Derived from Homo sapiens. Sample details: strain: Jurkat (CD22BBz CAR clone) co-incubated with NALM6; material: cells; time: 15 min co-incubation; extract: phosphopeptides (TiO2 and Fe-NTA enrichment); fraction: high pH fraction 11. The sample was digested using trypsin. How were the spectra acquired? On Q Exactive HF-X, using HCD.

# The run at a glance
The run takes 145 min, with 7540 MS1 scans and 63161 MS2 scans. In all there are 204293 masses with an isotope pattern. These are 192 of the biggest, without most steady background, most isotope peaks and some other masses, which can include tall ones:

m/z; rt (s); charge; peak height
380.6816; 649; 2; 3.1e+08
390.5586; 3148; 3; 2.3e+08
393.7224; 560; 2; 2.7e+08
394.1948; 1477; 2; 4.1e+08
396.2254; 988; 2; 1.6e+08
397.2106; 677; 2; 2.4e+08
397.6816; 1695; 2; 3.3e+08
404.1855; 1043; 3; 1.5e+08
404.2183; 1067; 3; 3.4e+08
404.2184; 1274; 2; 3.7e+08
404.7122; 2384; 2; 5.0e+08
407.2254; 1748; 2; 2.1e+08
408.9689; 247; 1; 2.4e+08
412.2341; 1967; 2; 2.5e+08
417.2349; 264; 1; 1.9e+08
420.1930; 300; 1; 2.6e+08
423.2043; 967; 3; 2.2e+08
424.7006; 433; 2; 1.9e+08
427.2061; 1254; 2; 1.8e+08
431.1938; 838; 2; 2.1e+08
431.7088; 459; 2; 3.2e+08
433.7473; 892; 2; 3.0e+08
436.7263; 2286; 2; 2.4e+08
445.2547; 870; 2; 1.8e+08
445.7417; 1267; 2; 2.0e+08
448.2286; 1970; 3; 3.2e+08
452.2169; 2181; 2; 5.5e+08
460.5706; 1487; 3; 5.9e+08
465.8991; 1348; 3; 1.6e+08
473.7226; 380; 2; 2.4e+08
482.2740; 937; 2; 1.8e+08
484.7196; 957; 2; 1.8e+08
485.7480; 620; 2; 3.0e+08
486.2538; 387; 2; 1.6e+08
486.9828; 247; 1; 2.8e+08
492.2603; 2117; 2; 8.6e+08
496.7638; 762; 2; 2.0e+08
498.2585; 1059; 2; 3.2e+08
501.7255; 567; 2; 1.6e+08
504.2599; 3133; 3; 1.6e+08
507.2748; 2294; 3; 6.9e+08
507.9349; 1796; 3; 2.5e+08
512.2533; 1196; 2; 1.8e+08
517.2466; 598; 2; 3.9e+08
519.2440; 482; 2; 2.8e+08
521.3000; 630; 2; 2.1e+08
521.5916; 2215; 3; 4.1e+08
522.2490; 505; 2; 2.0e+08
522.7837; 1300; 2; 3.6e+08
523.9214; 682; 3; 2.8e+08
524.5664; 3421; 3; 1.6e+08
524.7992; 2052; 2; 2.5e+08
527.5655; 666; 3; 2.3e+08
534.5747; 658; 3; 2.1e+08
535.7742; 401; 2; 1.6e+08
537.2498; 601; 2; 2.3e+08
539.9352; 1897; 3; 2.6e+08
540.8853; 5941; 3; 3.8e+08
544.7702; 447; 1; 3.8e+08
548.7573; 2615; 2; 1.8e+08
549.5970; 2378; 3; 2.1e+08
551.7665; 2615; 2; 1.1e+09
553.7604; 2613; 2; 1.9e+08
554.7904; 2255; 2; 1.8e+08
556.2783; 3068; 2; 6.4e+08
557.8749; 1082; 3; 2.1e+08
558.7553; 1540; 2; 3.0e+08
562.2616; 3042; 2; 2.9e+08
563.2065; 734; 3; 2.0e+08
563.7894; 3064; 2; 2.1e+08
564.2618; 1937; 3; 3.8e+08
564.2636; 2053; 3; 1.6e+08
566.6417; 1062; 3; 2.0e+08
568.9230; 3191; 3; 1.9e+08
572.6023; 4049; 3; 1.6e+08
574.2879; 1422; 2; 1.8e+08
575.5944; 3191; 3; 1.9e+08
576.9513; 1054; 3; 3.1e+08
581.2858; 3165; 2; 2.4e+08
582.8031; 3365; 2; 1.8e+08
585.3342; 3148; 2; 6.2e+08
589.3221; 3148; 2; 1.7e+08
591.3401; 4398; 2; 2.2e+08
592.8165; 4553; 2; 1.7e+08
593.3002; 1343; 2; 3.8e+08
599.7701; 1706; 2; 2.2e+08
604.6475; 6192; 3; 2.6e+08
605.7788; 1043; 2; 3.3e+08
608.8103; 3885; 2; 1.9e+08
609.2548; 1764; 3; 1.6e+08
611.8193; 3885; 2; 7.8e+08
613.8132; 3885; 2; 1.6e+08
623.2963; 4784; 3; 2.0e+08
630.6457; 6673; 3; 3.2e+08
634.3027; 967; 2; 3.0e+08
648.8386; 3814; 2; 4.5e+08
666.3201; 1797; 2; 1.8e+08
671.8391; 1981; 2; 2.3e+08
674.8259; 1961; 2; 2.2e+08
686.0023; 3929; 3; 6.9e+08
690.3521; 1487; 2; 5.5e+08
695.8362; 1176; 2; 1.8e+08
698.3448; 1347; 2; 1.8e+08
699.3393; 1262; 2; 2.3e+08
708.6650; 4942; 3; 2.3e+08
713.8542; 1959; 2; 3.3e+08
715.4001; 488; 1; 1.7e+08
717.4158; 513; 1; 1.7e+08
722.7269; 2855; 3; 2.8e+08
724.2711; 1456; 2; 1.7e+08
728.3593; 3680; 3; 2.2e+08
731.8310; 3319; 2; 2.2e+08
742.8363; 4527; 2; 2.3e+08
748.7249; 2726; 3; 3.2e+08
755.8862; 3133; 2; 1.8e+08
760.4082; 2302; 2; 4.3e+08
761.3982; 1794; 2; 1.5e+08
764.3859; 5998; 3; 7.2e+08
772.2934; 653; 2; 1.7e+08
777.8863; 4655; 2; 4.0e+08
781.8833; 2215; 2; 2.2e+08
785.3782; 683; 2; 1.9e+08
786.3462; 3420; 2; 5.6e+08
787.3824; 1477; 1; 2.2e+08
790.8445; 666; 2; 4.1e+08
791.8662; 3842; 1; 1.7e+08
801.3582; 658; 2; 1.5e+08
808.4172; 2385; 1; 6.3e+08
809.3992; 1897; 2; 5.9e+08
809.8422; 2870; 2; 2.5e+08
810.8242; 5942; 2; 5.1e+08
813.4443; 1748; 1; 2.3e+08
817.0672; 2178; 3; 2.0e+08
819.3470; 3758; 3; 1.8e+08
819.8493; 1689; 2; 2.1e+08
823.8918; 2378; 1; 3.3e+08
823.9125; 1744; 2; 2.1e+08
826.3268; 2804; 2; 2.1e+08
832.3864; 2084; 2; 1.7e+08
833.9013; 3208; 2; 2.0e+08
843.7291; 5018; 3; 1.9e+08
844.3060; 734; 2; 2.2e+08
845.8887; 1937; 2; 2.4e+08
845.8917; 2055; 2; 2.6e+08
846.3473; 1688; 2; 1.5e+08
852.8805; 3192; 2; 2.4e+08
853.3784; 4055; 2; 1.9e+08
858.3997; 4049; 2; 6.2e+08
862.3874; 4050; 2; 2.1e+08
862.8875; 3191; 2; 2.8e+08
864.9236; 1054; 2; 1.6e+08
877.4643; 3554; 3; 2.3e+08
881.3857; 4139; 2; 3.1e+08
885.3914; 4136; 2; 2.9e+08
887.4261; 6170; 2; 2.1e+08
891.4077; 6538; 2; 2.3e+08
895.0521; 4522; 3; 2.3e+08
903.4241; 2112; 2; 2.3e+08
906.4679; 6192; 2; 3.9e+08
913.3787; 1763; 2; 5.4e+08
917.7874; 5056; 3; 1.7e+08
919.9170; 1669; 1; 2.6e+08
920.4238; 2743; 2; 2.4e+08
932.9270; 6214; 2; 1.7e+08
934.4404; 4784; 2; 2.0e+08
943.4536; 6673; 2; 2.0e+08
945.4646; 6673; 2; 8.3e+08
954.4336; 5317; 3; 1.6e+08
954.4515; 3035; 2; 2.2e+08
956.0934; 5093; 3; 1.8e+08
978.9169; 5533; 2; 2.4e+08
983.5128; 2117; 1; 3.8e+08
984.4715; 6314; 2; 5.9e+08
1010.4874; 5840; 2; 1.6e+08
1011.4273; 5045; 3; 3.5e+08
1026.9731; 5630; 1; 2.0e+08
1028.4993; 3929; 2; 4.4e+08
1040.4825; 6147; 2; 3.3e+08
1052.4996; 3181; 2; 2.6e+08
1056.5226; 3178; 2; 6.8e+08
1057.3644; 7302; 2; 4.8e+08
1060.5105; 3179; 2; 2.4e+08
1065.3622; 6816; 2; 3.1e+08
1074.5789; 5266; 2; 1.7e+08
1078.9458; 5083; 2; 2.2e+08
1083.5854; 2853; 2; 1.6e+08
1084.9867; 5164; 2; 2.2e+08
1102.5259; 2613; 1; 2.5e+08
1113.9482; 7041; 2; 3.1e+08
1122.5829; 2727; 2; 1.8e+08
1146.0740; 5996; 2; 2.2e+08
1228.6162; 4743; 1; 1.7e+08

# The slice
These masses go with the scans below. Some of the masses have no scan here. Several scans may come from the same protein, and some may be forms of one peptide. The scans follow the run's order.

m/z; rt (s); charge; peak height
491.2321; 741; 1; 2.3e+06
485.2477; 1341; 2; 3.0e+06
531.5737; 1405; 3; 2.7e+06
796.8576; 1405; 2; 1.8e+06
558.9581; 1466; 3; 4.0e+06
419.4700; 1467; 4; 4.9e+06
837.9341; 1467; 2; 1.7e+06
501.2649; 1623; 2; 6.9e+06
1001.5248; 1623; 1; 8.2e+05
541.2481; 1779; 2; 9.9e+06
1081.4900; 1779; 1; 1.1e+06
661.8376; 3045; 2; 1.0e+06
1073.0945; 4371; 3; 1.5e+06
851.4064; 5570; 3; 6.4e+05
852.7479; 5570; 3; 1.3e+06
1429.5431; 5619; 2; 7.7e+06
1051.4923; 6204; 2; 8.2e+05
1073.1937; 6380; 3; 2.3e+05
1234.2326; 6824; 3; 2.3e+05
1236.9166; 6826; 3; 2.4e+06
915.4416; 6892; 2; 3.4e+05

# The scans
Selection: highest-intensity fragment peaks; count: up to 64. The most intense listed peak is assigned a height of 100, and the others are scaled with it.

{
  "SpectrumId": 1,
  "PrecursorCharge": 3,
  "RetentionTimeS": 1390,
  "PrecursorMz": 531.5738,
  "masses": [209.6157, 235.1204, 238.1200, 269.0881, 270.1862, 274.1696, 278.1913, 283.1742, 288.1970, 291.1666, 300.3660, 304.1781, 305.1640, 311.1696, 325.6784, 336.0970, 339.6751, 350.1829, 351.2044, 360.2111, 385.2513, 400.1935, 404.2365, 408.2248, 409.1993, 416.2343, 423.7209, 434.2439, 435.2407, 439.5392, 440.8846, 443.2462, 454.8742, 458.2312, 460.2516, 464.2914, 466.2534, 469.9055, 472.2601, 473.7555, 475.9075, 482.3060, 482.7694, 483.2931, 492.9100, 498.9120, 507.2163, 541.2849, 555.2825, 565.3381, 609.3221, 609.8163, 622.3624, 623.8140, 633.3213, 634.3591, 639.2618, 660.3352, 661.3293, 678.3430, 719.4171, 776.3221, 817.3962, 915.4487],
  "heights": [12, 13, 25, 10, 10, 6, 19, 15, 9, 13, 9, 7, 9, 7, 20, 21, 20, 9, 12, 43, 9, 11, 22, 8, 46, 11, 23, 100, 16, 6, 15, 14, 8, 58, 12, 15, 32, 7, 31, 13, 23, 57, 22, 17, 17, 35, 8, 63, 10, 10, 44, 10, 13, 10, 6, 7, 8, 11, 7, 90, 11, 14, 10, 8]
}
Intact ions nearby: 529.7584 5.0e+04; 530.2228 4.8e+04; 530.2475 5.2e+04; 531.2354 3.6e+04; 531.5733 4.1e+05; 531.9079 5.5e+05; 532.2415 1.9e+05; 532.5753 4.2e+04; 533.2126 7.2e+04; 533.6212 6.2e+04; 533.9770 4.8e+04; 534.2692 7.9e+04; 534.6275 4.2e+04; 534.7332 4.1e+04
Best candidate: S[+79.9663]PR[+6.0201]PDHPGT[+79.9663]PPHK[+4.0251]
Conf.: 99%
Source protein: Wee1-like protein kinase (WEE1, P30291)
What each peak is: 270.1862: y2-H2O | 283.1742: y5-H3PO4^2 | 288.1970: y2 | 336.0970: PGT[+79.9663] internal | 339.6751: b6-H3PO4^2 | 360.2111: y7-H3PO4^2 | 385.2513: y3 | 400.1935: y7-H2O^2 | 409.1993: y7^2 | 464.2914: y4-H2O | 472.2601: PR[+6.0201]PD internal | 475.9075: y12^3 | 482.3060: y4 | 498.9120: prec-H3PO4^3 | 507.2163: b9-H3PO4^2 | 541.2849: b5-H3PO4 | 565.3381: y5-H3PO4 | 609.3221: PR[+6.0201]PDH internal | 622.3624: y6-H3PO4 | 639.2618: b5 | 678.3430: b6-H3PO4 | 719.4171: y7-H3PO4 | 776.3221: b6 | 817.3962: y7

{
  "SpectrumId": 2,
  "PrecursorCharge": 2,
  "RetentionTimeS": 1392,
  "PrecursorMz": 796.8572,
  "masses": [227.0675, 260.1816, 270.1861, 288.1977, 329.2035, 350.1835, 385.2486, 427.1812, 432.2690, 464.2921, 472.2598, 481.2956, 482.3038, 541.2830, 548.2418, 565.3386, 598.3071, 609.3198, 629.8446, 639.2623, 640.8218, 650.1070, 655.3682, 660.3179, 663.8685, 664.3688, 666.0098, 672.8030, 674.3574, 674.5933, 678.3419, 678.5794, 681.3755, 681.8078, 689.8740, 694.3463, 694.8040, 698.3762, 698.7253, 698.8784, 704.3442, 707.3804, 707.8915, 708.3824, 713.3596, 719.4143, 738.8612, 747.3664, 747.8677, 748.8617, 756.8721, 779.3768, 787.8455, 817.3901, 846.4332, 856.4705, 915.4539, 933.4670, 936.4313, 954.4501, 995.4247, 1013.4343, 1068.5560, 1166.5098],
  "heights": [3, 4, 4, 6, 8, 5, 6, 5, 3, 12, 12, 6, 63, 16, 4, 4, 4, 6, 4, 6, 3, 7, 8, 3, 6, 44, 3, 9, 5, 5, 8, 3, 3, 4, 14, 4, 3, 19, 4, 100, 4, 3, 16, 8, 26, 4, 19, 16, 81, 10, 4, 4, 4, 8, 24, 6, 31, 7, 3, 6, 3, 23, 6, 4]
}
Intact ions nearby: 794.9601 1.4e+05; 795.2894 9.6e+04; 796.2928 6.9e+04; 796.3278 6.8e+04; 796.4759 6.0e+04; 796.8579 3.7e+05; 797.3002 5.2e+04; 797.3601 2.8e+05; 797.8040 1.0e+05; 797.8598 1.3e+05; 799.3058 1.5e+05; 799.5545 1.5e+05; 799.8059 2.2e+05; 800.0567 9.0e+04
The same neutral mass as scan 1, at another charge and at about the same time. Recurring here: that scan's b5, y2, y3, y4 and y7.
Best candidate: S[+79.9663]PR[+6.0201]PDHPGT[+79.9663]PPHK[+4.0251]
Conf.: 99%
Source protein: Wee1-like protein kinase (WEE1, P30291)
What each peak is: 260.1816: PR[+6.0201] internal | 270.1861: y2-H2O | 288.1977: y2 | 329.2035: b3-H3PO4 | 385.2486: y3 | 427.1812: b3 | 464.2921: y4-H2O | 472.2598: PR[+6.0201]PD internal | 482.3038: y4 | 541.2830: b5-H3PO4 | 565.3386: y5-H3PO4 | 609.3198: PR[+6.0201]PDH internal | 639.2623: b5 | 664.3688: y12-H3PO4^2 | 672.8030: b12-H3PO4^2 | 678.3419: b6-H3PO4 | 704.3442: y12-H2O^2 | 713.3596: y12^2 | 719.4143: y7-H3PO4 | 747.8677: prec-H3PO4^2 | 787.8455: prec-H2O^2 | 817.3901: y7 | 856.4705: y8-H3PO4 | 936.4313: y8-H2O | 954.4501: y8 | 1013.4343: b9-H3PO4 | 1068.5560: y10-H3PO4

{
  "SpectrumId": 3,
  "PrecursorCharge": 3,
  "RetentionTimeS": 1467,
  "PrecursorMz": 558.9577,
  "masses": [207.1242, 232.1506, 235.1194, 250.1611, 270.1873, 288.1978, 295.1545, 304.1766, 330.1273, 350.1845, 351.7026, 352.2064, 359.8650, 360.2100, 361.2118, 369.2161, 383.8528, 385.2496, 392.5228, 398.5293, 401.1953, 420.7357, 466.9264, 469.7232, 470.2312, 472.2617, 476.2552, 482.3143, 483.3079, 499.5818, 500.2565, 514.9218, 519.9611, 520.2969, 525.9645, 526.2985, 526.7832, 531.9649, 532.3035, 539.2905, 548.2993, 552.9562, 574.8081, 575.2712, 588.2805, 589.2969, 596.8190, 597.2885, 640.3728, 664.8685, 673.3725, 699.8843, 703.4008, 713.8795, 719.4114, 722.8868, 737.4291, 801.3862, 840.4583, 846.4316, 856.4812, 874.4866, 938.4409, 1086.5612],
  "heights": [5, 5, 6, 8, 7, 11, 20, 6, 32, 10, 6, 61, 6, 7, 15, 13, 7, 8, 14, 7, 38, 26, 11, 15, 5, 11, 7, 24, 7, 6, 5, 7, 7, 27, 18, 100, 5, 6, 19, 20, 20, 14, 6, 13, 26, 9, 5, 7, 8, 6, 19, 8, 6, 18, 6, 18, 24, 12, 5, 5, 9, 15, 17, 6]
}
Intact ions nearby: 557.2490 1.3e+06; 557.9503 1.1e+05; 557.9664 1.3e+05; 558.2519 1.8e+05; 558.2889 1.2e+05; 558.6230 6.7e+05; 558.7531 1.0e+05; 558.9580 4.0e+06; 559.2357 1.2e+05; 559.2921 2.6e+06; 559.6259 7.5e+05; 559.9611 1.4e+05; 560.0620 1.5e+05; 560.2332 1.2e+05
Best candidate: R[+6.0201]S[+79.9663]PR[+6.0201]PDHPGTPPHK[+4.0251]
Conf.: 99%
Source protein: Wee1-like protein kinase (WEE1, P30291)
What each peak is: 207.1242: HP-CO internal | 232.1506: b2-H3PO4 | 235.1194: HP internal | 270.1873: y2-H2O | 288.1978: y2 | 295.1545: b4^2 | 330.1273: b2 | 352.2064: b6-H3PO4^2 | 360.2100: y7-H2O^2 | 369.2161: y7^2 | 385.2496: y3 | 401.1953: b6^2 | 420.7357: b7-H3PO4^2 | 469.7232: b7^2 | 472.2617: PR[+6.0201]PD internal | 526.2985: prec-H3PO4^3 | 548.2993: b10-H3PO4^2 | 552.9562: prec-H2O^3 | 588.2805: b10-H2O^2 | 589.2969: b4 | 596.8190: b11-H3PO4^2 | 597.2885: b10^2 | 640.3728: y6 | 664.8685: y12-NH3^2 | 673.3725: y12^2 | 703.4008: b6-H3PO4 | 713.8795: b13-H3PO4^2 | 719.4114: y7-H2O | 737.4291: y7 | 801.3862: b6 | 840.4583: b7-H3PO4 | 856.4812: y8-H2O | 874.4866: y8 | 938.4409: b7 | 1086.5612: y10

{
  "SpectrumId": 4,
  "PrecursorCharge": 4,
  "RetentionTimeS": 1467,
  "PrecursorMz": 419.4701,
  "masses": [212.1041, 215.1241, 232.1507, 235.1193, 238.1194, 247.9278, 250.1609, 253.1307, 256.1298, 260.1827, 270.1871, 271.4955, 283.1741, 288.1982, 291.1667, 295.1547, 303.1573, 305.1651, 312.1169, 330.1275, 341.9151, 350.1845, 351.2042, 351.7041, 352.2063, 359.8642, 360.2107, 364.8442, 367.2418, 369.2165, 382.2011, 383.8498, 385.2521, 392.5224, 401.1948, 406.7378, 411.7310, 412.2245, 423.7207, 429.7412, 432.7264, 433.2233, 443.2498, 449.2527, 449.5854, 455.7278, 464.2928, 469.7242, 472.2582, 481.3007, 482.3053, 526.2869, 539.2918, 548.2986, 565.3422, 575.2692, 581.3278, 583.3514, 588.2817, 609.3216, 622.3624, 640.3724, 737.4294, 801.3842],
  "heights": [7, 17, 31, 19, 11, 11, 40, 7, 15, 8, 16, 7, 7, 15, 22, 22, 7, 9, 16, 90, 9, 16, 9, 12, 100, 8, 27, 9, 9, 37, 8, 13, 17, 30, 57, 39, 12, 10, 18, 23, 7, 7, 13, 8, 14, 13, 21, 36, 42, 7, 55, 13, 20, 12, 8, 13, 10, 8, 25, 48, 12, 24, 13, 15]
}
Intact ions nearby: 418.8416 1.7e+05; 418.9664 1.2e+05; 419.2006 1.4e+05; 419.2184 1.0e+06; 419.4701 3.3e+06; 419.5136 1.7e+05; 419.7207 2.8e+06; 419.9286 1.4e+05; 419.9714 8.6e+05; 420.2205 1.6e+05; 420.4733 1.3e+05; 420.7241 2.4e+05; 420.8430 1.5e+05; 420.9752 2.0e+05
Same neutral mass as scan 3, in a different charge state and at about the same time. Shared peaks include that scan's b6, b6^2, b7^2, y2, y3, y6, y7 and y7^2.
Best candidate: R[+6.0201]S[+79.9663]PR[+6.0201]PDHPGTPPHK[+4.0251]
Conf.: 99%
Source protein: Wee1-like protein kinase (WEE1, P30291)
What each peak is: 232.1507: b2-H3PO4 | 235.1193: HP internal | 238.1194: PGT-H2O internal | 256.1298: PGT internal | 260.1827: PR[+6.0201] internal | 270.1871: y2-H2O | 283.1741: y5-H2O^2 | 288.1982: y2 | 295.1547: b4^2 | 312.1169: b2-H2O | 330.1275: b2 | 352.2063: b6-H3PO4^2 | 360.2107: y7-H2O^2 | 364.8442: b9^3 | 367.2418: y3-H2O | 369.2165: y7^2 | 385.2521: y3 | 401.1948: b6^2 | 433.2233: TPPH internal | 449.2527: y12^3 | 464.2928: y4-H2O | 469.7242: b7^2 | 482.3053: y4 | 548.2986: b10-H3PO4^2 | 565.3422: y5-H2O | 583.3514: y5 | 588.2817: b10-H2O^2 | 609.3216: PR[+6.0201]PDH internal | 622.3624: y6-H2O | 640.3724: y6 | 737.4294: y7 | 801.3842: b6

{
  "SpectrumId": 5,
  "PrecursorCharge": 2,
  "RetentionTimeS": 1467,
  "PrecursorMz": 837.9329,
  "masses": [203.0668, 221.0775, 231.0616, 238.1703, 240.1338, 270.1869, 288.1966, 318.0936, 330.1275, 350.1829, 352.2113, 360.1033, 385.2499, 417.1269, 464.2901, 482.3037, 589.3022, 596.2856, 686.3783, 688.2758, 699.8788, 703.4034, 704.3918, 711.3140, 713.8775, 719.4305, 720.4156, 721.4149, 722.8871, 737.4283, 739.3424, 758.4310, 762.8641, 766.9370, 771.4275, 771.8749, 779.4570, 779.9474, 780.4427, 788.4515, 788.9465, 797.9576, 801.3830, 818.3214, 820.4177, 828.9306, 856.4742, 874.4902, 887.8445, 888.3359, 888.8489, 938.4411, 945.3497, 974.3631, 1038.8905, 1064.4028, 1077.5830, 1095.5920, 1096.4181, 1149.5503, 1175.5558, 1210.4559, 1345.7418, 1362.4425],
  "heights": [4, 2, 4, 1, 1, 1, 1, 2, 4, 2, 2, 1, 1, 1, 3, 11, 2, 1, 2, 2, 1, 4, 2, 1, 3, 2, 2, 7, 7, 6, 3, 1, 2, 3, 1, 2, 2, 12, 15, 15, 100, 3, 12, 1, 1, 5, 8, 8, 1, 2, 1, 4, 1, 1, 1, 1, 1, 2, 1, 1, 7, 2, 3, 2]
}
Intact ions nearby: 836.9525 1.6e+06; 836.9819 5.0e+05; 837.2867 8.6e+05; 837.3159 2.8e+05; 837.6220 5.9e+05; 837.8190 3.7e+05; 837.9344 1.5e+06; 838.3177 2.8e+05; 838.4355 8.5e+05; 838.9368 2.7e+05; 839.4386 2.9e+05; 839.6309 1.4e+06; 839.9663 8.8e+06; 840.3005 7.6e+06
Same neutral mass as scan 3, in a different charge state and at about the same time. Shared peaks include that scan's b2, b4, b6, b7, y2, y3, y7 and y8.
Best candidate: R[+6.0201]S[+79.9663]PR[+6.0201]PDHPGTPPHK[+4.0251]
Conf.: 99%
Source protein: Wee1-like protein kinase (WEE1, P30291)
What each peak is: 270.1869: y2-H2O | 288.1966: y2 | 330.1275: b2 | 385.2499: y3 | 464.2901: y4-H2O | 482.3037: y4 | 589.3022: b4 | 703.4034: b6-H3PO4 | 713.8775: b13-H3PO4^2 | 737.4283: y7 | 762.8641: b13^2 | 788.9465: prec-H3PO4^2 | 801.3830: b6 | 828.9306: prec-H2O^2 | 856.4742: y8-H2O | 874.4902: y8 | 938.4411: b7 | 1095.5920: b10-H3PO4 | 1175.5558: b10-H2O | 1345.7418: y12

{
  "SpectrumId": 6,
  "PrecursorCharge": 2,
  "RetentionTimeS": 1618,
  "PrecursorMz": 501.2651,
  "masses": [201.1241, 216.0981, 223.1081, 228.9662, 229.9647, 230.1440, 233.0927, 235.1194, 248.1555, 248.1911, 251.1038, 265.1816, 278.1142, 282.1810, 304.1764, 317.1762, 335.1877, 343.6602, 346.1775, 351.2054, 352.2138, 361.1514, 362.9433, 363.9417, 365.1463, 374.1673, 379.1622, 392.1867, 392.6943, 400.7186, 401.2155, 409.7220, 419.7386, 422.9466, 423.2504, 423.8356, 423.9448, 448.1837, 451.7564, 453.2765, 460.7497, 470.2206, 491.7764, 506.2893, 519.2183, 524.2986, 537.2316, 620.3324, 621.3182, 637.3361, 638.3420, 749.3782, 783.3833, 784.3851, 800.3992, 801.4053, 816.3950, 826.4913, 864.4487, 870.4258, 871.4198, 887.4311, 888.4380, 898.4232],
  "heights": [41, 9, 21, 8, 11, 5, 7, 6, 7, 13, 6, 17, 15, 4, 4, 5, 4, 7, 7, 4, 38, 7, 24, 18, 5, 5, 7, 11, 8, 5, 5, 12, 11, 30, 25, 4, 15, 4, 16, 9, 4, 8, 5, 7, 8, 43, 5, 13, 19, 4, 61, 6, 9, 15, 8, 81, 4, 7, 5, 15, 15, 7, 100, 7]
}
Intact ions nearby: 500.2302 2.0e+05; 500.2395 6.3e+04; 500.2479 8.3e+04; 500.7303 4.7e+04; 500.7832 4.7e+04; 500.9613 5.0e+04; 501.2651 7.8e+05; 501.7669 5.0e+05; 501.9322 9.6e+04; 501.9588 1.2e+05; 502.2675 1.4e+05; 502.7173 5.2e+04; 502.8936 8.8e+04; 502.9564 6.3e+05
Best candidate: LSYNTASNK[+4.0251]
Conf.: 99%
Source protein: Large ribosomal subunit protein eL34 (RPL34, P49207)
What each peak is: 201.1241: b2 | 216.0981: NT internal | 223.1081: SY-CO internal | 233.0927: SY-H2O internal | 248.1555: y2-NH3 | 251.1038: SY internal | 265.1816: y2 | 278.1142: YN internal | 335.1877: y3-NH3 | 346.1775: b3-H2O | 352.2138: y3 | 361.1514: YNT-H2O internal | 365.1463: SYN internal | 374.1673: NTAS internal | 379.1622: YNT internal | 392.6943: y7-NH3^2 | 423.2504: y4 | 506.2893: y5-H2O | 524.2986: y5 | 620.3324: y6-H2O | 621.3182: y6-NH3 | 638.3420: y6 | 784.3851: y7-NH3 | 801.4053: y7 | 870.4258: y8-H2O | 871.4198: y8-NH3 | 888.4380: y8

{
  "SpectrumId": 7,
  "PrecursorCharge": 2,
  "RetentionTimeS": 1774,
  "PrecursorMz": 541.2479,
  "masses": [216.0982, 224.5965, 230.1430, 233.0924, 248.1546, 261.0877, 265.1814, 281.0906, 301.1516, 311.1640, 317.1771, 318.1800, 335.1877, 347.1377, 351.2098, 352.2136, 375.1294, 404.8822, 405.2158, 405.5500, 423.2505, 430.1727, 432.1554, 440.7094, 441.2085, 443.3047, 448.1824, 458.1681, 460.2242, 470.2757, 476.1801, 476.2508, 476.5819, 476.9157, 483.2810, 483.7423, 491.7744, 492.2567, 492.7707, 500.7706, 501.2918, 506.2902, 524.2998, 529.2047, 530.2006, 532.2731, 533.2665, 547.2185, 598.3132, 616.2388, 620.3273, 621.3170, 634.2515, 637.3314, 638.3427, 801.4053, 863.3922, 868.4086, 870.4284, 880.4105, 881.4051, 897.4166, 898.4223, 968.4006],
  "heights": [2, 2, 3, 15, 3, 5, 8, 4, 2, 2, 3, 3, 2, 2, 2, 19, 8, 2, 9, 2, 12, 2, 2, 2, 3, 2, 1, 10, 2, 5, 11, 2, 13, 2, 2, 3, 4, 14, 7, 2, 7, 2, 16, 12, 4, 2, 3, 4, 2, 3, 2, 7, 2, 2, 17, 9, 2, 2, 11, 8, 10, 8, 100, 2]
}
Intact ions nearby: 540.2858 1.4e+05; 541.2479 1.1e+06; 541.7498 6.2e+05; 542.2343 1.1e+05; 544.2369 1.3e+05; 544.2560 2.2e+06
Compared with scan 6, the neutral mass is about 79.97 Da heavier. Recurring here: that scan's y2, y3, y4, y5, y6 and y7. Moved by the same mass: that scan's b2 to 281.0906, y8 to 968.4006.
Best candidate: LS[+79.9663]YNTASNK[+4.0251]
Conf.: 99%
Source protein: Large ribosomal subunit protein eL34 (RPL34, P49207)
What each peak is: 248.1546: y2-NH3 | 265.1814: y2 | 281.0906: b2 | 311.1640: y6-NH3^2 | 335.1877: y3-NH3 | 352.2136: y3 | 423.2505: y4 | 460.2242: b4-H3PO4 | 492.2567: prec-H3PO4^2 | 506.2902: y5-H2O | 524.2998: y5 | 620.3273: y6-H2O | 621.3170: y6-NH3 | 638.3427: y6 | 801.4053: y7 | 870.4284: y8-H3PO4 | 968.4006: y8

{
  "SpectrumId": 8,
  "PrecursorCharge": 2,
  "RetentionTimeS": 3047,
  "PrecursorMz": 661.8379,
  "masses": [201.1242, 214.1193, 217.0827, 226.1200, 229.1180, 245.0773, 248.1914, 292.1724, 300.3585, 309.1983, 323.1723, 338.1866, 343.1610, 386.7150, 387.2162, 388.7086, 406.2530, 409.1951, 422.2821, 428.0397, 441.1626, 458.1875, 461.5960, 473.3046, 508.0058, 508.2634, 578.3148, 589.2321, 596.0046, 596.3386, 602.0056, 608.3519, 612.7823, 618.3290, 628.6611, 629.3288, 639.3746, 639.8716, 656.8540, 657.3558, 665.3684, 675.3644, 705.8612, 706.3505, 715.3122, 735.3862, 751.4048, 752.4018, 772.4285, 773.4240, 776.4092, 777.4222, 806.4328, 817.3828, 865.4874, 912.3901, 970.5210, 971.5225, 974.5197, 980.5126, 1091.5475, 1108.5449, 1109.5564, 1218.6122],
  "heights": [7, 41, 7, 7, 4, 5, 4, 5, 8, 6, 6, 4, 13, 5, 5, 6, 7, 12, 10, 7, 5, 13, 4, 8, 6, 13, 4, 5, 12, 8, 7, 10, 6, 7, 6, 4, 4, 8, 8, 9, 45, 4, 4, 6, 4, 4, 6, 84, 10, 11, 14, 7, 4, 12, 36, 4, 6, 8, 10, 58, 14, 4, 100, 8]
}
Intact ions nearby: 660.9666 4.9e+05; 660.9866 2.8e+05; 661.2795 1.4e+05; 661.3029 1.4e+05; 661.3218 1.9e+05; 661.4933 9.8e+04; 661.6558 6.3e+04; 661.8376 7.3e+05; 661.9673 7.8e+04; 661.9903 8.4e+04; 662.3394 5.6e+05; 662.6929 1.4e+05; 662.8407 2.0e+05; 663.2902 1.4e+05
Best candidate: NVEDLSGGELQR[+6.0201]
Conf.: 99%
Source protein: ATP-binding cassette sub-family E member 1 (ABCE1, P61221)
What each peak is: 201.1242: LS internal | 214.1193: b2 | 217.0827: ED-CO internal | 229.1180: VE internal | 245.0773: ED internal | 292.1724: y2-NH3 | 309.1983: y2 | 343.1610: b3 | 422.2821: y3 | 441.1626: b4-NH3 | 458.1875: b4 | 608.3519: y5 | 665.3684: y6 | 752.4018: y7 | 865.4874: y8 | 980.5126: y9 | 1091.5475: y10-H2O | 1109.5564: y10

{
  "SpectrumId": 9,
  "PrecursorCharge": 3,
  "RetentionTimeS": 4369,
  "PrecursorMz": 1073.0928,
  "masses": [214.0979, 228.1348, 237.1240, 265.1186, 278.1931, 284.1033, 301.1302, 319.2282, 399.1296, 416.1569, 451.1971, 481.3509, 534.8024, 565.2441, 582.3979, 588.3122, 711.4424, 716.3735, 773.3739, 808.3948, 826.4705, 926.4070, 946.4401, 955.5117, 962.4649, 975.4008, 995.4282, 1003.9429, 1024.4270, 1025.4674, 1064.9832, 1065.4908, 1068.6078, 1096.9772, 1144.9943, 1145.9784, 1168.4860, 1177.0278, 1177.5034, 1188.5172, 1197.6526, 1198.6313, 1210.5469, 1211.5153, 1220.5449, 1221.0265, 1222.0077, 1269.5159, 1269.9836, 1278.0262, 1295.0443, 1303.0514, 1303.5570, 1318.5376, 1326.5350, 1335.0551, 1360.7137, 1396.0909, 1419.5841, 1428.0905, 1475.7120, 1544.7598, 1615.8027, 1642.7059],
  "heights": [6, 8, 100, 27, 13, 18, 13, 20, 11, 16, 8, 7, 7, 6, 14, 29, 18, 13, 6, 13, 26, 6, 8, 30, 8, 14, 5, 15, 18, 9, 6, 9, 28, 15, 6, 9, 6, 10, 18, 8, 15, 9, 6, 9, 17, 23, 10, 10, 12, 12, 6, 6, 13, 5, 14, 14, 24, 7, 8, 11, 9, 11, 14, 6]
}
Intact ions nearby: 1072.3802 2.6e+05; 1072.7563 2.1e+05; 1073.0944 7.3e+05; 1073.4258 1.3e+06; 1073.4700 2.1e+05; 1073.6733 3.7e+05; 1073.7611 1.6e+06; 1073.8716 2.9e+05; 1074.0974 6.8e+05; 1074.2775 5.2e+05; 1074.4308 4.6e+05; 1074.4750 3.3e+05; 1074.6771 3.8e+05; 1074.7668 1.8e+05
Best candidate: TYWNDSC[+57.0215]GEDM[+15.9949]EAS[+79.9663]DYELEDETR[+6.0201]PAK[+4.0251]
Conf.: 99%
Source protein: Wee1-like protein kinase (WEE1, P30291)
What each peak is: 237.1240: a2 | 265.1186: b2 | 301.1302: WN internal | 319.2282: y3 | 416.1569: WND internal | 451.1971: b3 | 481.3509: y4 | 534.8024: y9^2 | 565.2441: b4 | 582.3979: y5 | 711.4424: y6 | 808.3948: y14-H3PO4^2 | 826.4705: y7 | 946.4401: y16-H3PO4^2 | 955.5117: y8 | 995.4282: y16^2 | 1003.9429: y17-H3PO4^2 | 1068.6078: y9 | 1096.9772: y19-H3PO4^2 | 1145.9784: y19^2 | 1197.6526: y10 | 1269.5159: y21^2 | 1278.0262: y22-H3PO4^2 | 1335.0551: y23-H3PO4^2 | 1360.7137: y11 | 1428.0905: y24-H3PO4^2 | 1475.7120: y12 | 1544.7598: y13-H3PO4 | 1615.8027: y14-H3PO4 | 1642.7059: y13

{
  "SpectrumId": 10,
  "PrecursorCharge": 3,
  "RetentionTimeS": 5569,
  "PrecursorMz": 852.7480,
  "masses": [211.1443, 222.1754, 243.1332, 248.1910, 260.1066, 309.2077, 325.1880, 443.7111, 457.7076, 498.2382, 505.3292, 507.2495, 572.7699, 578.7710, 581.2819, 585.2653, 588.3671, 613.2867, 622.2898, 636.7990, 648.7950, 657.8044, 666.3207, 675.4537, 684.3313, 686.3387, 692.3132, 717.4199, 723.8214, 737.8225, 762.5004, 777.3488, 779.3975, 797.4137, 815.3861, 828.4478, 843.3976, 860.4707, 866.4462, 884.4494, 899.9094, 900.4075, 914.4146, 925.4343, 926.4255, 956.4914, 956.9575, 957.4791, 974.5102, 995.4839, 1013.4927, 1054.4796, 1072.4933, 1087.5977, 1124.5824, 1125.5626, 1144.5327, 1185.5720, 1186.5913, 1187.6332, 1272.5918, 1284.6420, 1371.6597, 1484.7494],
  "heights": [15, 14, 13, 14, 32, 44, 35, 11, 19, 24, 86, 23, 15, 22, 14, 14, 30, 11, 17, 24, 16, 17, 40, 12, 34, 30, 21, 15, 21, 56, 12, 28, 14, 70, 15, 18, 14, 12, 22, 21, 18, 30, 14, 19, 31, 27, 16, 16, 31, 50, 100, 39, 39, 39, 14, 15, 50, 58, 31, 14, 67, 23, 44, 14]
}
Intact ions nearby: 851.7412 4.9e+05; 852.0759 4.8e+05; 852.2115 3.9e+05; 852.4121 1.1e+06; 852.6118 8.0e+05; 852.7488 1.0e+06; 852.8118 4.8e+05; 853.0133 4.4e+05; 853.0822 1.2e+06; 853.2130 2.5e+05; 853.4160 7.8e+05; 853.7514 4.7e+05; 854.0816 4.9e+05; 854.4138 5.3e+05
Best candidate: SSVSHSVLSEMQVIEQET[+79.9663]PVSAK[+4.0251]
Conf.: 99%
Source protein: ADP-ribosylation factor GTPase-activating protein 2 (ARFGAP2, Q8N6H7)
What each peak is: 222.1754: y2 | 243.1332: IE internal | 260.1066: MQ internal | 309.2077: y3 | 505.3292: y5 | 507.2495: b10^2 | 572.7699: b11^2 | 585.2653: b6 | 588.3671: y6-H3PO4 | 636.7990: b12^2 | 666.3207: b7-H2O | 684.3313: b7 | 686.3387: y6 | 797.4137: b8 | 815.3861: y7 | 866.4462: b9-H2O | 884.4494: b9 | 925.4343: y8-H2O | 926.4255: y8-NH3 | 974.5102: y9-H3PO4 | 995.4839: b10-H2O | 1013.4927: b10 | 1054.4796: y9-H2O | 1072.4933: y9 | 1087.5977: y10-H3PO4 | 1144.5327: b11 | 1185.5720: y10 | 1272.5918: b12 | 1284.6420: y11 | 1371.6597: b13 | 1484.7494: b14

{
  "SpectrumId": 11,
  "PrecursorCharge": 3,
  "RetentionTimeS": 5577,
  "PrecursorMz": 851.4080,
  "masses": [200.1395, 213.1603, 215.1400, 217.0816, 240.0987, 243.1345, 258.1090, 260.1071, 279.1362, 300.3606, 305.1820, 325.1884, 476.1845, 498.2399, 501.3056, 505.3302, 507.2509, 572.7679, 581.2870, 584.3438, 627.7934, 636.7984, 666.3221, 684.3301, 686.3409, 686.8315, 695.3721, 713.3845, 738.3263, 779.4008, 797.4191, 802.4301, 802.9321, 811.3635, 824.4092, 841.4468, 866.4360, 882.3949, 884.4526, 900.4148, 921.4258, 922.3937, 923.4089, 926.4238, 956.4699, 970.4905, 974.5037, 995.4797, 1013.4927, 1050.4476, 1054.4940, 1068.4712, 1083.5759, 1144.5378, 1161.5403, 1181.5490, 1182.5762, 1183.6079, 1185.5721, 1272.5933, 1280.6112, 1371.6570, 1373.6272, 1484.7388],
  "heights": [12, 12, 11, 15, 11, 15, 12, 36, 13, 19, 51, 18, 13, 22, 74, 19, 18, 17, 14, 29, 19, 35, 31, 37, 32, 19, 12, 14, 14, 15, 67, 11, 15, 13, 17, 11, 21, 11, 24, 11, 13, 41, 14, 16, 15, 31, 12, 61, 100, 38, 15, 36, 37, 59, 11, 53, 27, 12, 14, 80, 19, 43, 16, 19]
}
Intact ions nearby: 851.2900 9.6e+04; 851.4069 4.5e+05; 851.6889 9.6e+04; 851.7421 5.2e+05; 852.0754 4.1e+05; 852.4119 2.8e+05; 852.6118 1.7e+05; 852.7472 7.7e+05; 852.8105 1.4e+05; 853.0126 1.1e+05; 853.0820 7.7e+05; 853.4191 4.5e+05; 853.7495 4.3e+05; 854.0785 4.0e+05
Compared with scan 10, this peptide measures about 4.02 Da lighter. The peaks in common include that scan's b10, b10^2, b11, b11^2, b12, b12^2, b13 and b14. Moved by the same mass: that scan's y3 to 305.1820, y5 to 501.3056, y7 to 811.3635, y9 to 1068.4712, y10 to 1181.5490.
Best candidate: SSVSHSVLSEMQVIEQET[+79.9663]PVSAK
Conf.: 99%
Source protein: ADP-ribosylation factor GTPase-activating protein 2 (ARFGAP2, Q8N6H7)
What each peak is: 200.1395: y2-H2O | 213.1603: VL internal | 215.1400: IE-CO internal | 217.0816: SE internal | 240.0987: EQ-H2O internal | 243.1345: IE internal | 258.1090: EQ internal | 260.1071: MQ internal | 305.1820: y3 | 476.1845: SEMQ internal | 498.2399: b5 | 501.3056: y5 | 507.2509: b10^2 | 572.7679: b11^2 | 584.3438: y6-H3PO4 | 627.7934: b12-H2O^2 | 636.7984: b12^2 | 666.3221: b7-H2O | 684.3301: b7 | 686.3409: b13^2 | 713.3845: y7-H3PO4 | 779.4008: b8-H2O | 797.4191: b8 | 811.3635: y7 | 841.4468: y8-H3PO4 | 866.4360: b9-H2O | 884.4526: b9 | 921.4258: y8-H2O | 922.3937: y8-NH3 | 926.4238: y16-NH3^2 | 970.4905: y9-H3PO4 | 995.4797: b10-H2O | 1013.4927: b10 | 1050.4476: y9-H2O | 1068.4712: y9 | 1083.5759: y10-H3PO4 | 1144.5378: b11 | 1181.5490: y10 | 1272.5933: b12 | 1280.6112: y11 | 1371.6570: b13 | 1484.7388: b14

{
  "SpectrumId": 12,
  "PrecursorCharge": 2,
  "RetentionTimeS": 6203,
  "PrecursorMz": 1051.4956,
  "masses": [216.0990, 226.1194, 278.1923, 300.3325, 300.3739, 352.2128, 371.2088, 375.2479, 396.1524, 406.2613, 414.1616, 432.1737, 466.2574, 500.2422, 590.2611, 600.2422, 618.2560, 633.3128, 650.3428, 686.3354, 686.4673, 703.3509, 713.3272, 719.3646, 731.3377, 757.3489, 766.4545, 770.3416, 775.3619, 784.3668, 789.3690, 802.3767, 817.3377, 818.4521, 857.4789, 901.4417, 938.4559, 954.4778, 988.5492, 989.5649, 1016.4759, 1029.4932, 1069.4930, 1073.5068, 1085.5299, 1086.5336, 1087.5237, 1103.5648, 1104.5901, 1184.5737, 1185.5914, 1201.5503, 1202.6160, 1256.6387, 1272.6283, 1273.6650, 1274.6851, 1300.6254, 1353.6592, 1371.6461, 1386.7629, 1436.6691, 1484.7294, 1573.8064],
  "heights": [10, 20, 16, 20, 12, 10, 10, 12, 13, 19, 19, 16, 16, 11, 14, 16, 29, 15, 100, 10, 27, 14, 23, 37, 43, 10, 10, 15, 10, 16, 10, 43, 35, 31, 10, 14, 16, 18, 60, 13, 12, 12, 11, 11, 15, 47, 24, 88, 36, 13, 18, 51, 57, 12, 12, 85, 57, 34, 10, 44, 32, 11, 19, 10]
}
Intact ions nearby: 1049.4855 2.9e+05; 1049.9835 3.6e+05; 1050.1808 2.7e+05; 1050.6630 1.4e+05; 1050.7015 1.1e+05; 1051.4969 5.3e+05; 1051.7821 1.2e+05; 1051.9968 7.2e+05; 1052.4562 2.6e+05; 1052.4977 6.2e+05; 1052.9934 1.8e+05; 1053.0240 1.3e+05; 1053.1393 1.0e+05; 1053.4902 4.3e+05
Best candidate: AGSSEWLAVDGLVS[+79.9663]PSNNSK[+4.0251]
Conf.: 99%
Source protein: Cyclic AMP-dependent transcription factor ATF-4 (ATF4, P18848)
What each peak is: 216.0990: b3 | 352.2128: y3 | 371.2088: WLA internal | 414.1616: b5-H2O | 432.1737: b5 | 466.2574: y4 | 590.2611: a6 | 600.2422: b6-H2O | 618.2560: b6 | 633.3128: y6-NH3 | 650.3428: y6 | 686.3354: y13^2 | 713.3272: b7-H2O | 719.3646: y7-H3PO4 | 731.3377: b7 | 784.3668: b8-H2O | 802.3767: b8 | 817.3377: y7 | 901.4417: b9 | 988.5492: y10-H3PO4 | 1016.4759: b10 | 1029.4932: y9 | 1069.4930: y10-NH3 | 1073.5068: b11 | 1086.5336: y10 | 1103.5648: y11-H3PO4 | 1201.5503: y11 | 1202.6160: y12-H3PO4 | 1273.6650: y13-H3PO4 | 1300.6254: y12 | 1353.6592: y13-H2O | 1371.6461: y13 | 1386.7629: y14-H3PO4 | 1484.7294: y14

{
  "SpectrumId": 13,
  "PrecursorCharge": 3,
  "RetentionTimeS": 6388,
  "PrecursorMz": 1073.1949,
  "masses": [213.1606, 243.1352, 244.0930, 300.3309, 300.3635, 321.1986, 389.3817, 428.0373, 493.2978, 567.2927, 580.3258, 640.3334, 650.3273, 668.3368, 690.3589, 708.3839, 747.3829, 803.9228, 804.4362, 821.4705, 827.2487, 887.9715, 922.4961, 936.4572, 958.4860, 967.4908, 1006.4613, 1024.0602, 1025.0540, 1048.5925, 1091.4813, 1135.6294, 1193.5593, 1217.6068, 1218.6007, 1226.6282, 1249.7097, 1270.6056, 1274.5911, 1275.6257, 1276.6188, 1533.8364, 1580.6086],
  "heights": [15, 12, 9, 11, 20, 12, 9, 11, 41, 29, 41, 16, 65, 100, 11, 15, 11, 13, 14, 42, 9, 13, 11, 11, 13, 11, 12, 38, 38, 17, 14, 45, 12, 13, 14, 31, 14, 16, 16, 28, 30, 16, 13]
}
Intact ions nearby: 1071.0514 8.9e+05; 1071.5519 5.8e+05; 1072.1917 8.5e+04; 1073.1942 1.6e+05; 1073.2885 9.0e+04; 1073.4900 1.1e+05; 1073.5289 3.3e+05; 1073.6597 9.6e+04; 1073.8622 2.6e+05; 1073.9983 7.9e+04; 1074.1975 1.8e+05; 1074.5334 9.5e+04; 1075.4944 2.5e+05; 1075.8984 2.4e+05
Best candidate: HSVTAATPPPS[+79.9663]PTSGESGDLLSNLLQSPSSAK[+4.0251]
Conf.: 75%
Could also be: HSVTAATPPPSPTS[+79.9663]GESGDLLSNLLQSPSSAK[+4.0251] 5%
Source protein: Exportin-6 (XPO6, Q96QU8)
What each peak is (top candidate): 493.2978: y5 | 567.2927: b6 | 580.3258: y6 | 650.3273: b7-H2O | 668.3368: b7 | 708.3839: y7 | 747.3829: b8-H2O | 804.4362: y8-NH3 | 821.4705: y8 | 936.4572: b20-H3PO4^2 | 1048.5925: y10 | 1135.6294: y11 | 1218.6007: y24-NH3^2 | 1226.6282: b13-H3PO4 | 1275.6257: y25^2 | 1533.8364: y15

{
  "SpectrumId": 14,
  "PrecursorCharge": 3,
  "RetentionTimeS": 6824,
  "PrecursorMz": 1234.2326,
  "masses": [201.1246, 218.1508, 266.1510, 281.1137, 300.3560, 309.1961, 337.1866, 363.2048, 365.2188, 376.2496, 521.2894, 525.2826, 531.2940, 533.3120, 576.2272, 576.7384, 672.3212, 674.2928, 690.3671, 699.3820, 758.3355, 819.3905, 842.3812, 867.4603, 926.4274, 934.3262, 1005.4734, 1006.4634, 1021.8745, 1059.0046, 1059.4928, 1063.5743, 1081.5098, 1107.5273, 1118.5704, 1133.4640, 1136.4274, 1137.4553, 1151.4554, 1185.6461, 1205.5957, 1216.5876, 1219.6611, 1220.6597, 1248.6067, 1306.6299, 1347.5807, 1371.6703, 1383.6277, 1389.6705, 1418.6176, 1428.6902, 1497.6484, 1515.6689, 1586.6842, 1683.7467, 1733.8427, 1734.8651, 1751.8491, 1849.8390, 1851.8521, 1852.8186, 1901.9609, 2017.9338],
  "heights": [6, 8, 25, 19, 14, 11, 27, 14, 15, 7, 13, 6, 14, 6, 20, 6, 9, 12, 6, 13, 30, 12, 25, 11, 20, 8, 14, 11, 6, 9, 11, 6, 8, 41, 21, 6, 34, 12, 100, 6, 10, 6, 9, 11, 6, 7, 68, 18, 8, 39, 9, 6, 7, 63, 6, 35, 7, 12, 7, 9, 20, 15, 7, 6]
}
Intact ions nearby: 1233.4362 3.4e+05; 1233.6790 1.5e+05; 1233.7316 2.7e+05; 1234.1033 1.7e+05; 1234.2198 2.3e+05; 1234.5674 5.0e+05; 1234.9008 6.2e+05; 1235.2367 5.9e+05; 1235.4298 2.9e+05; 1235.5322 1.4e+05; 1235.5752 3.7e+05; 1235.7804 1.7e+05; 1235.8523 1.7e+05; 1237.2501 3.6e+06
Best candidate: KAEDLDFWLSTT[+79.9663]PPPAPAPAPAPVPSTDEC[+57.0215]EDAK
Conf.: 85%
Source protein: Isoform 2 of AP-3 complex subunit delta-1 (AP3D1, O14617-2)
What each peak is: 201.1246: y2-NH3 | 218.1508: y2 | 266.1510: PPA internal | 337.1866: PAPA internal | 363.2048: PPPA internal | 365.2188: PAPV internal | 531.2940: PPPAPA internal | 533.3120: PAPAPV internal | 576.2272: y10^2 | 672.3212: b6 | 674.2928: y12^2 | 758.3355: y14^2 | 819.3905: b7 | 842.3812: y16^2 | 926.4274: y18^2 | 1005.4734: b8 | 1059.0046: y21^2 | 1107.5273: y22^2 | 1118.5704: b9 | 1151.4554: y10 | 1205.5957: b10 | 1306.6299: b11 | 1347.5807: y12 | 1389.6705: b12-H3PO4 | 1418.6176: y13 | 1497.6484: y14-H2O | 1515.6689: y14 | 1586.6842: y15 | 1683.7467: y16 | 1751.8491: b16-H3PO4 | 1849.8390: b16 | 1851.8521: y18 | 2017.9338: b18

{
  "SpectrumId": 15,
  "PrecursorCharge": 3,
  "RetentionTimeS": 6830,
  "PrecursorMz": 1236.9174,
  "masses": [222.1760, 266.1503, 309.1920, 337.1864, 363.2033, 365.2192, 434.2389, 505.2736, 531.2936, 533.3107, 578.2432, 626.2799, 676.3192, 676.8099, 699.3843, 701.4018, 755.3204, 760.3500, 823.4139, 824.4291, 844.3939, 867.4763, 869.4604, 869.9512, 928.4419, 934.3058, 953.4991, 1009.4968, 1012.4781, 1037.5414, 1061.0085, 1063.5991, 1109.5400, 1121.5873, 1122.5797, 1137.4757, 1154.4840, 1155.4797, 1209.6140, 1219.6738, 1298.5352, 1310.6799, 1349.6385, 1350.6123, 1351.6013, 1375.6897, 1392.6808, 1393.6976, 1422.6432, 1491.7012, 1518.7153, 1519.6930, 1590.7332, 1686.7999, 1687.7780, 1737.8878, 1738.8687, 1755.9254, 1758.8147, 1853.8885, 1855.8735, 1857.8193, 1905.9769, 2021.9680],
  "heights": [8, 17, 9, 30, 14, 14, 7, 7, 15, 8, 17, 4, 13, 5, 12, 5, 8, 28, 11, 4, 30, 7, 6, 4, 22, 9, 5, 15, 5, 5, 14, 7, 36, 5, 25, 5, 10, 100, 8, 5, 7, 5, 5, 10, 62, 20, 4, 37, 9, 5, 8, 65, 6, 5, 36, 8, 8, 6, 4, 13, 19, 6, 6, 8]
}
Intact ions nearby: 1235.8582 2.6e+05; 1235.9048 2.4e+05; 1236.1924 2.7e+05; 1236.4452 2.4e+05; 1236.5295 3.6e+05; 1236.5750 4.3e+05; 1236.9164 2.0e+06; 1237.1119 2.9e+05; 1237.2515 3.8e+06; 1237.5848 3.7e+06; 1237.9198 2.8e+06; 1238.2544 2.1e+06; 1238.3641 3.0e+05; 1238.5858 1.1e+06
Best candidate: K[+4.0251]AEDLDFWLSTT[+79.9663]PPPAPAPAPAPVPSTDEC[+57.0215]EDAK[+4.0251]
Conf.: 80%
Could also be: K[+4.0251]AEDLDFWLST[+79.9663]TPPPAPAPAPAPVPSTDEC[+57.0215]EDAK[+4.0251] 10%
Source protein: Isoform 2 of AP-3 complex subunit delta-1 (AP3D1, O14617-2)
What each peak is (top candidate): 222.1760: y2 | 266.1503: PPA internal | 337.1864: PAPA internal | 363.2033: PPPA internal | 365.2192: PAPV internal | 434.2389: PPAPA internal | 531.2936: PPPAPA internal | 533.3107: PAPAPV internal | 578.2432: y10^2 | 626.2799: y5 | 755.3204: y6 | 760.3500: y14^2 | 823.4139: b7 | 844.3939: y16^2 | 928.4419: y18^2 | 1009.4968: b8 | 1012.4781: y20^2 | 1061.0085: y21^2 | 1109.5400: y22^2 | 1122.5797: b9 | 1137.4757: y10-H2O | 1155.4797: y10 | 1209.6140: b10 | 1351.6013: y12 | 1393.6976: b12-H3PO4 | 1422.6432: y13 | 1519.6930: y14 | 1590.7332: y15 | 1687.7780: y16 | 1758.8147: y17 | 1853.8885: b16 | 1855.8735: y18 | 2021.9680: b18

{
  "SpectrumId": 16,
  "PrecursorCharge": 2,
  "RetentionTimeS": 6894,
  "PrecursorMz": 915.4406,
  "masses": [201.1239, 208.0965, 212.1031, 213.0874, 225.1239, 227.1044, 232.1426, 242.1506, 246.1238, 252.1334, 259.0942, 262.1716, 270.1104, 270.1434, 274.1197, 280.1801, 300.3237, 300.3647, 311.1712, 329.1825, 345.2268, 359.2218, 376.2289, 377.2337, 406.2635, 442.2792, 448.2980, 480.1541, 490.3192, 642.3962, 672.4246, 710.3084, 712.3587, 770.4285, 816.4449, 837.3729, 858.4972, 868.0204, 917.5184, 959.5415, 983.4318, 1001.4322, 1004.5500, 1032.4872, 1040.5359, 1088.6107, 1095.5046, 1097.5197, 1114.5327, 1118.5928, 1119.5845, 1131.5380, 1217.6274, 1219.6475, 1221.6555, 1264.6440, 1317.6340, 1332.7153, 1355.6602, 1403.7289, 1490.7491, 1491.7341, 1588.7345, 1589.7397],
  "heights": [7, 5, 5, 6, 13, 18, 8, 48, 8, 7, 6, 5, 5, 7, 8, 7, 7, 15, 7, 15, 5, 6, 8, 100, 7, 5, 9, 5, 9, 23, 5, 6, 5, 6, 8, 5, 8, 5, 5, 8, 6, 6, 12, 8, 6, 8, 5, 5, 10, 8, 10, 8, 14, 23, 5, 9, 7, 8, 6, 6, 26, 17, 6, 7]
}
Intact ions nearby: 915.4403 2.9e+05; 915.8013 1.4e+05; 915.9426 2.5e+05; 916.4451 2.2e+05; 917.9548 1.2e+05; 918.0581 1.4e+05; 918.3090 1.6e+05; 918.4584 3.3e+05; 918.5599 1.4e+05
Best candidate: LQSWEETWS[+79.9663]LIPEK[+4.0251]
Conf.: 98%
Source protein: Pleckstrin homology domain-containing family H member 3 (PLEKHH3, Q7Z736)
What each peak is: 225.1239: b2-NH3 | 227.1044: PE internal | 242.1506: b2 | 246.1238: SW-CO internal | 259.0942: EE internal | 262.1716: y2-H2O | 274.1197: SW internal | 280.1801: y2 | 311.1712: b3-H2O | 329.1825: b3 | 359.2218: y3-H2O | 377.2337: y3 | 490.3192: y4 | 672.4246: y6-H3PO4 | 858.4972: y7-H3PO4 | 1217.6274: y10-H3PO4 | 1355.6602: b11-H3PO4 | 1403.7289: y11-H3PO4 | 1490.7491: y12-H3PO4 | 1588.7345: y12 | 1589.7397: y12+i

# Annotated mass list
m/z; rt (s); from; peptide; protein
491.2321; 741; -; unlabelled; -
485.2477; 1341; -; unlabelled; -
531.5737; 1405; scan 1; S[+79.9663]PR[+6.0201]PDHPGT[+79.9663]PPHK[+4.0251]; WEE1
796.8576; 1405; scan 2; S[+79.9663]PR[+6.0201]PDHPGT[+79.9663]PPHK[+4.0251]; WEE1
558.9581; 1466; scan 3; R[+6.0201]S[+79.9663]PR[+6.0201]PDHPGTPPHK[+4.0251]; WEE1
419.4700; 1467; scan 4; R[+6.0201]S[+79.9663]PR[+6.0201]PDHPGTPPHK[+4.0251]; WEE1
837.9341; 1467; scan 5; R[+6.0201]S[+79.9663]PR[+6.0201]PDHPGTPPHK[+4.0251]; WEE1
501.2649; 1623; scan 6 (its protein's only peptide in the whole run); LSYNTASNK[+4.0251]; RPL34 (rests on one peptide)
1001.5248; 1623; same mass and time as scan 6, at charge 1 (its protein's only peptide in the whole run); LSYNTASNK[+4.0251]; RPL34 (rests on one peptide)
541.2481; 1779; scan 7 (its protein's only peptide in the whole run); LS[+79.9663]YNTASNK[+4.0251]; RPL34 (rests on one peptide)
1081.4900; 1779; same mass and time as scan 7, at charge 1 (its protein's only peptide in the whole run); LS[+79.9663]YNTASNK[+4.0251]; RPL34 (rests on one peptide)
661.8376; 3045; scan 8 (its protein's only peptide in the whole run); NVEDLSGGELQR[+6.0201]; ABCE1 (rests on one peptide)
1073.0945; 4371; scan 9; TYWNDSC[+57.0215]GEDM[+15.9949]EAS[+79.9663]DYELEDETR[+6.0201]PAK[+4.0251]; WEE1
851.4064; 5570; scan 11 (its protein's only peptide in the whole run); SSVSHSVLSEMQVIEQET[+79.9663]PVSAK; ARFGAP2 (rests on one peptide)
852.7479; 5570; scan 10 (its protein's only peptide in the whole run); SSVSHSVLSEMQVIEQET[+79.9663]PVSAK[+4.0251]; ARFGAP2 (rests on one peptide)
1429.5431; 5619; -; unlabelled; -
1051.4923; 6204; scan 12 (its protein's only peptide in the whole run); AGSSEWLAVDGLVS[+79.9663]PSNNSK[+4.0251]; ATF4 (rests on one peptide)
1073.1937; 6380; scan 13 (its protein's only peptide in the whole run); HSVTAATPPPS[+79.9663]PTSGESGDLLSNLLQSPSSAK[+4.0251] (site uncertain); XPO6 (rests on one peptide)
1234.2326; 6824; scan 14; KAEDLDFWLSTT[+79.9663]PPPAPAPAPAPVPSTDEC[+57.0215]EDAK; AP3D1
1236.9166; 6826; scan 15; K[+4.0251]AEDLDFWLSTT[+79.9663]PPPAPAPAPAPVPSTDEC[+57.0215]EDAK[+4.0251] (site uncertain); AP3D1
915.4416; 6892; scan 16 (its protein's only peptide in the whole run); LQSWEETWS[+79.9663]LIPEK[+4.0251]; PLEKHH3 (rests on one peptide)

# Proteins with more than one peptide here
- Scans 1, 2, 3, 4, 5 and 9: 3 peptides of Wee1-like protein kinase (WEE1, P30291). These scans cover residues 164-177 and 257-282 of its 646 residues.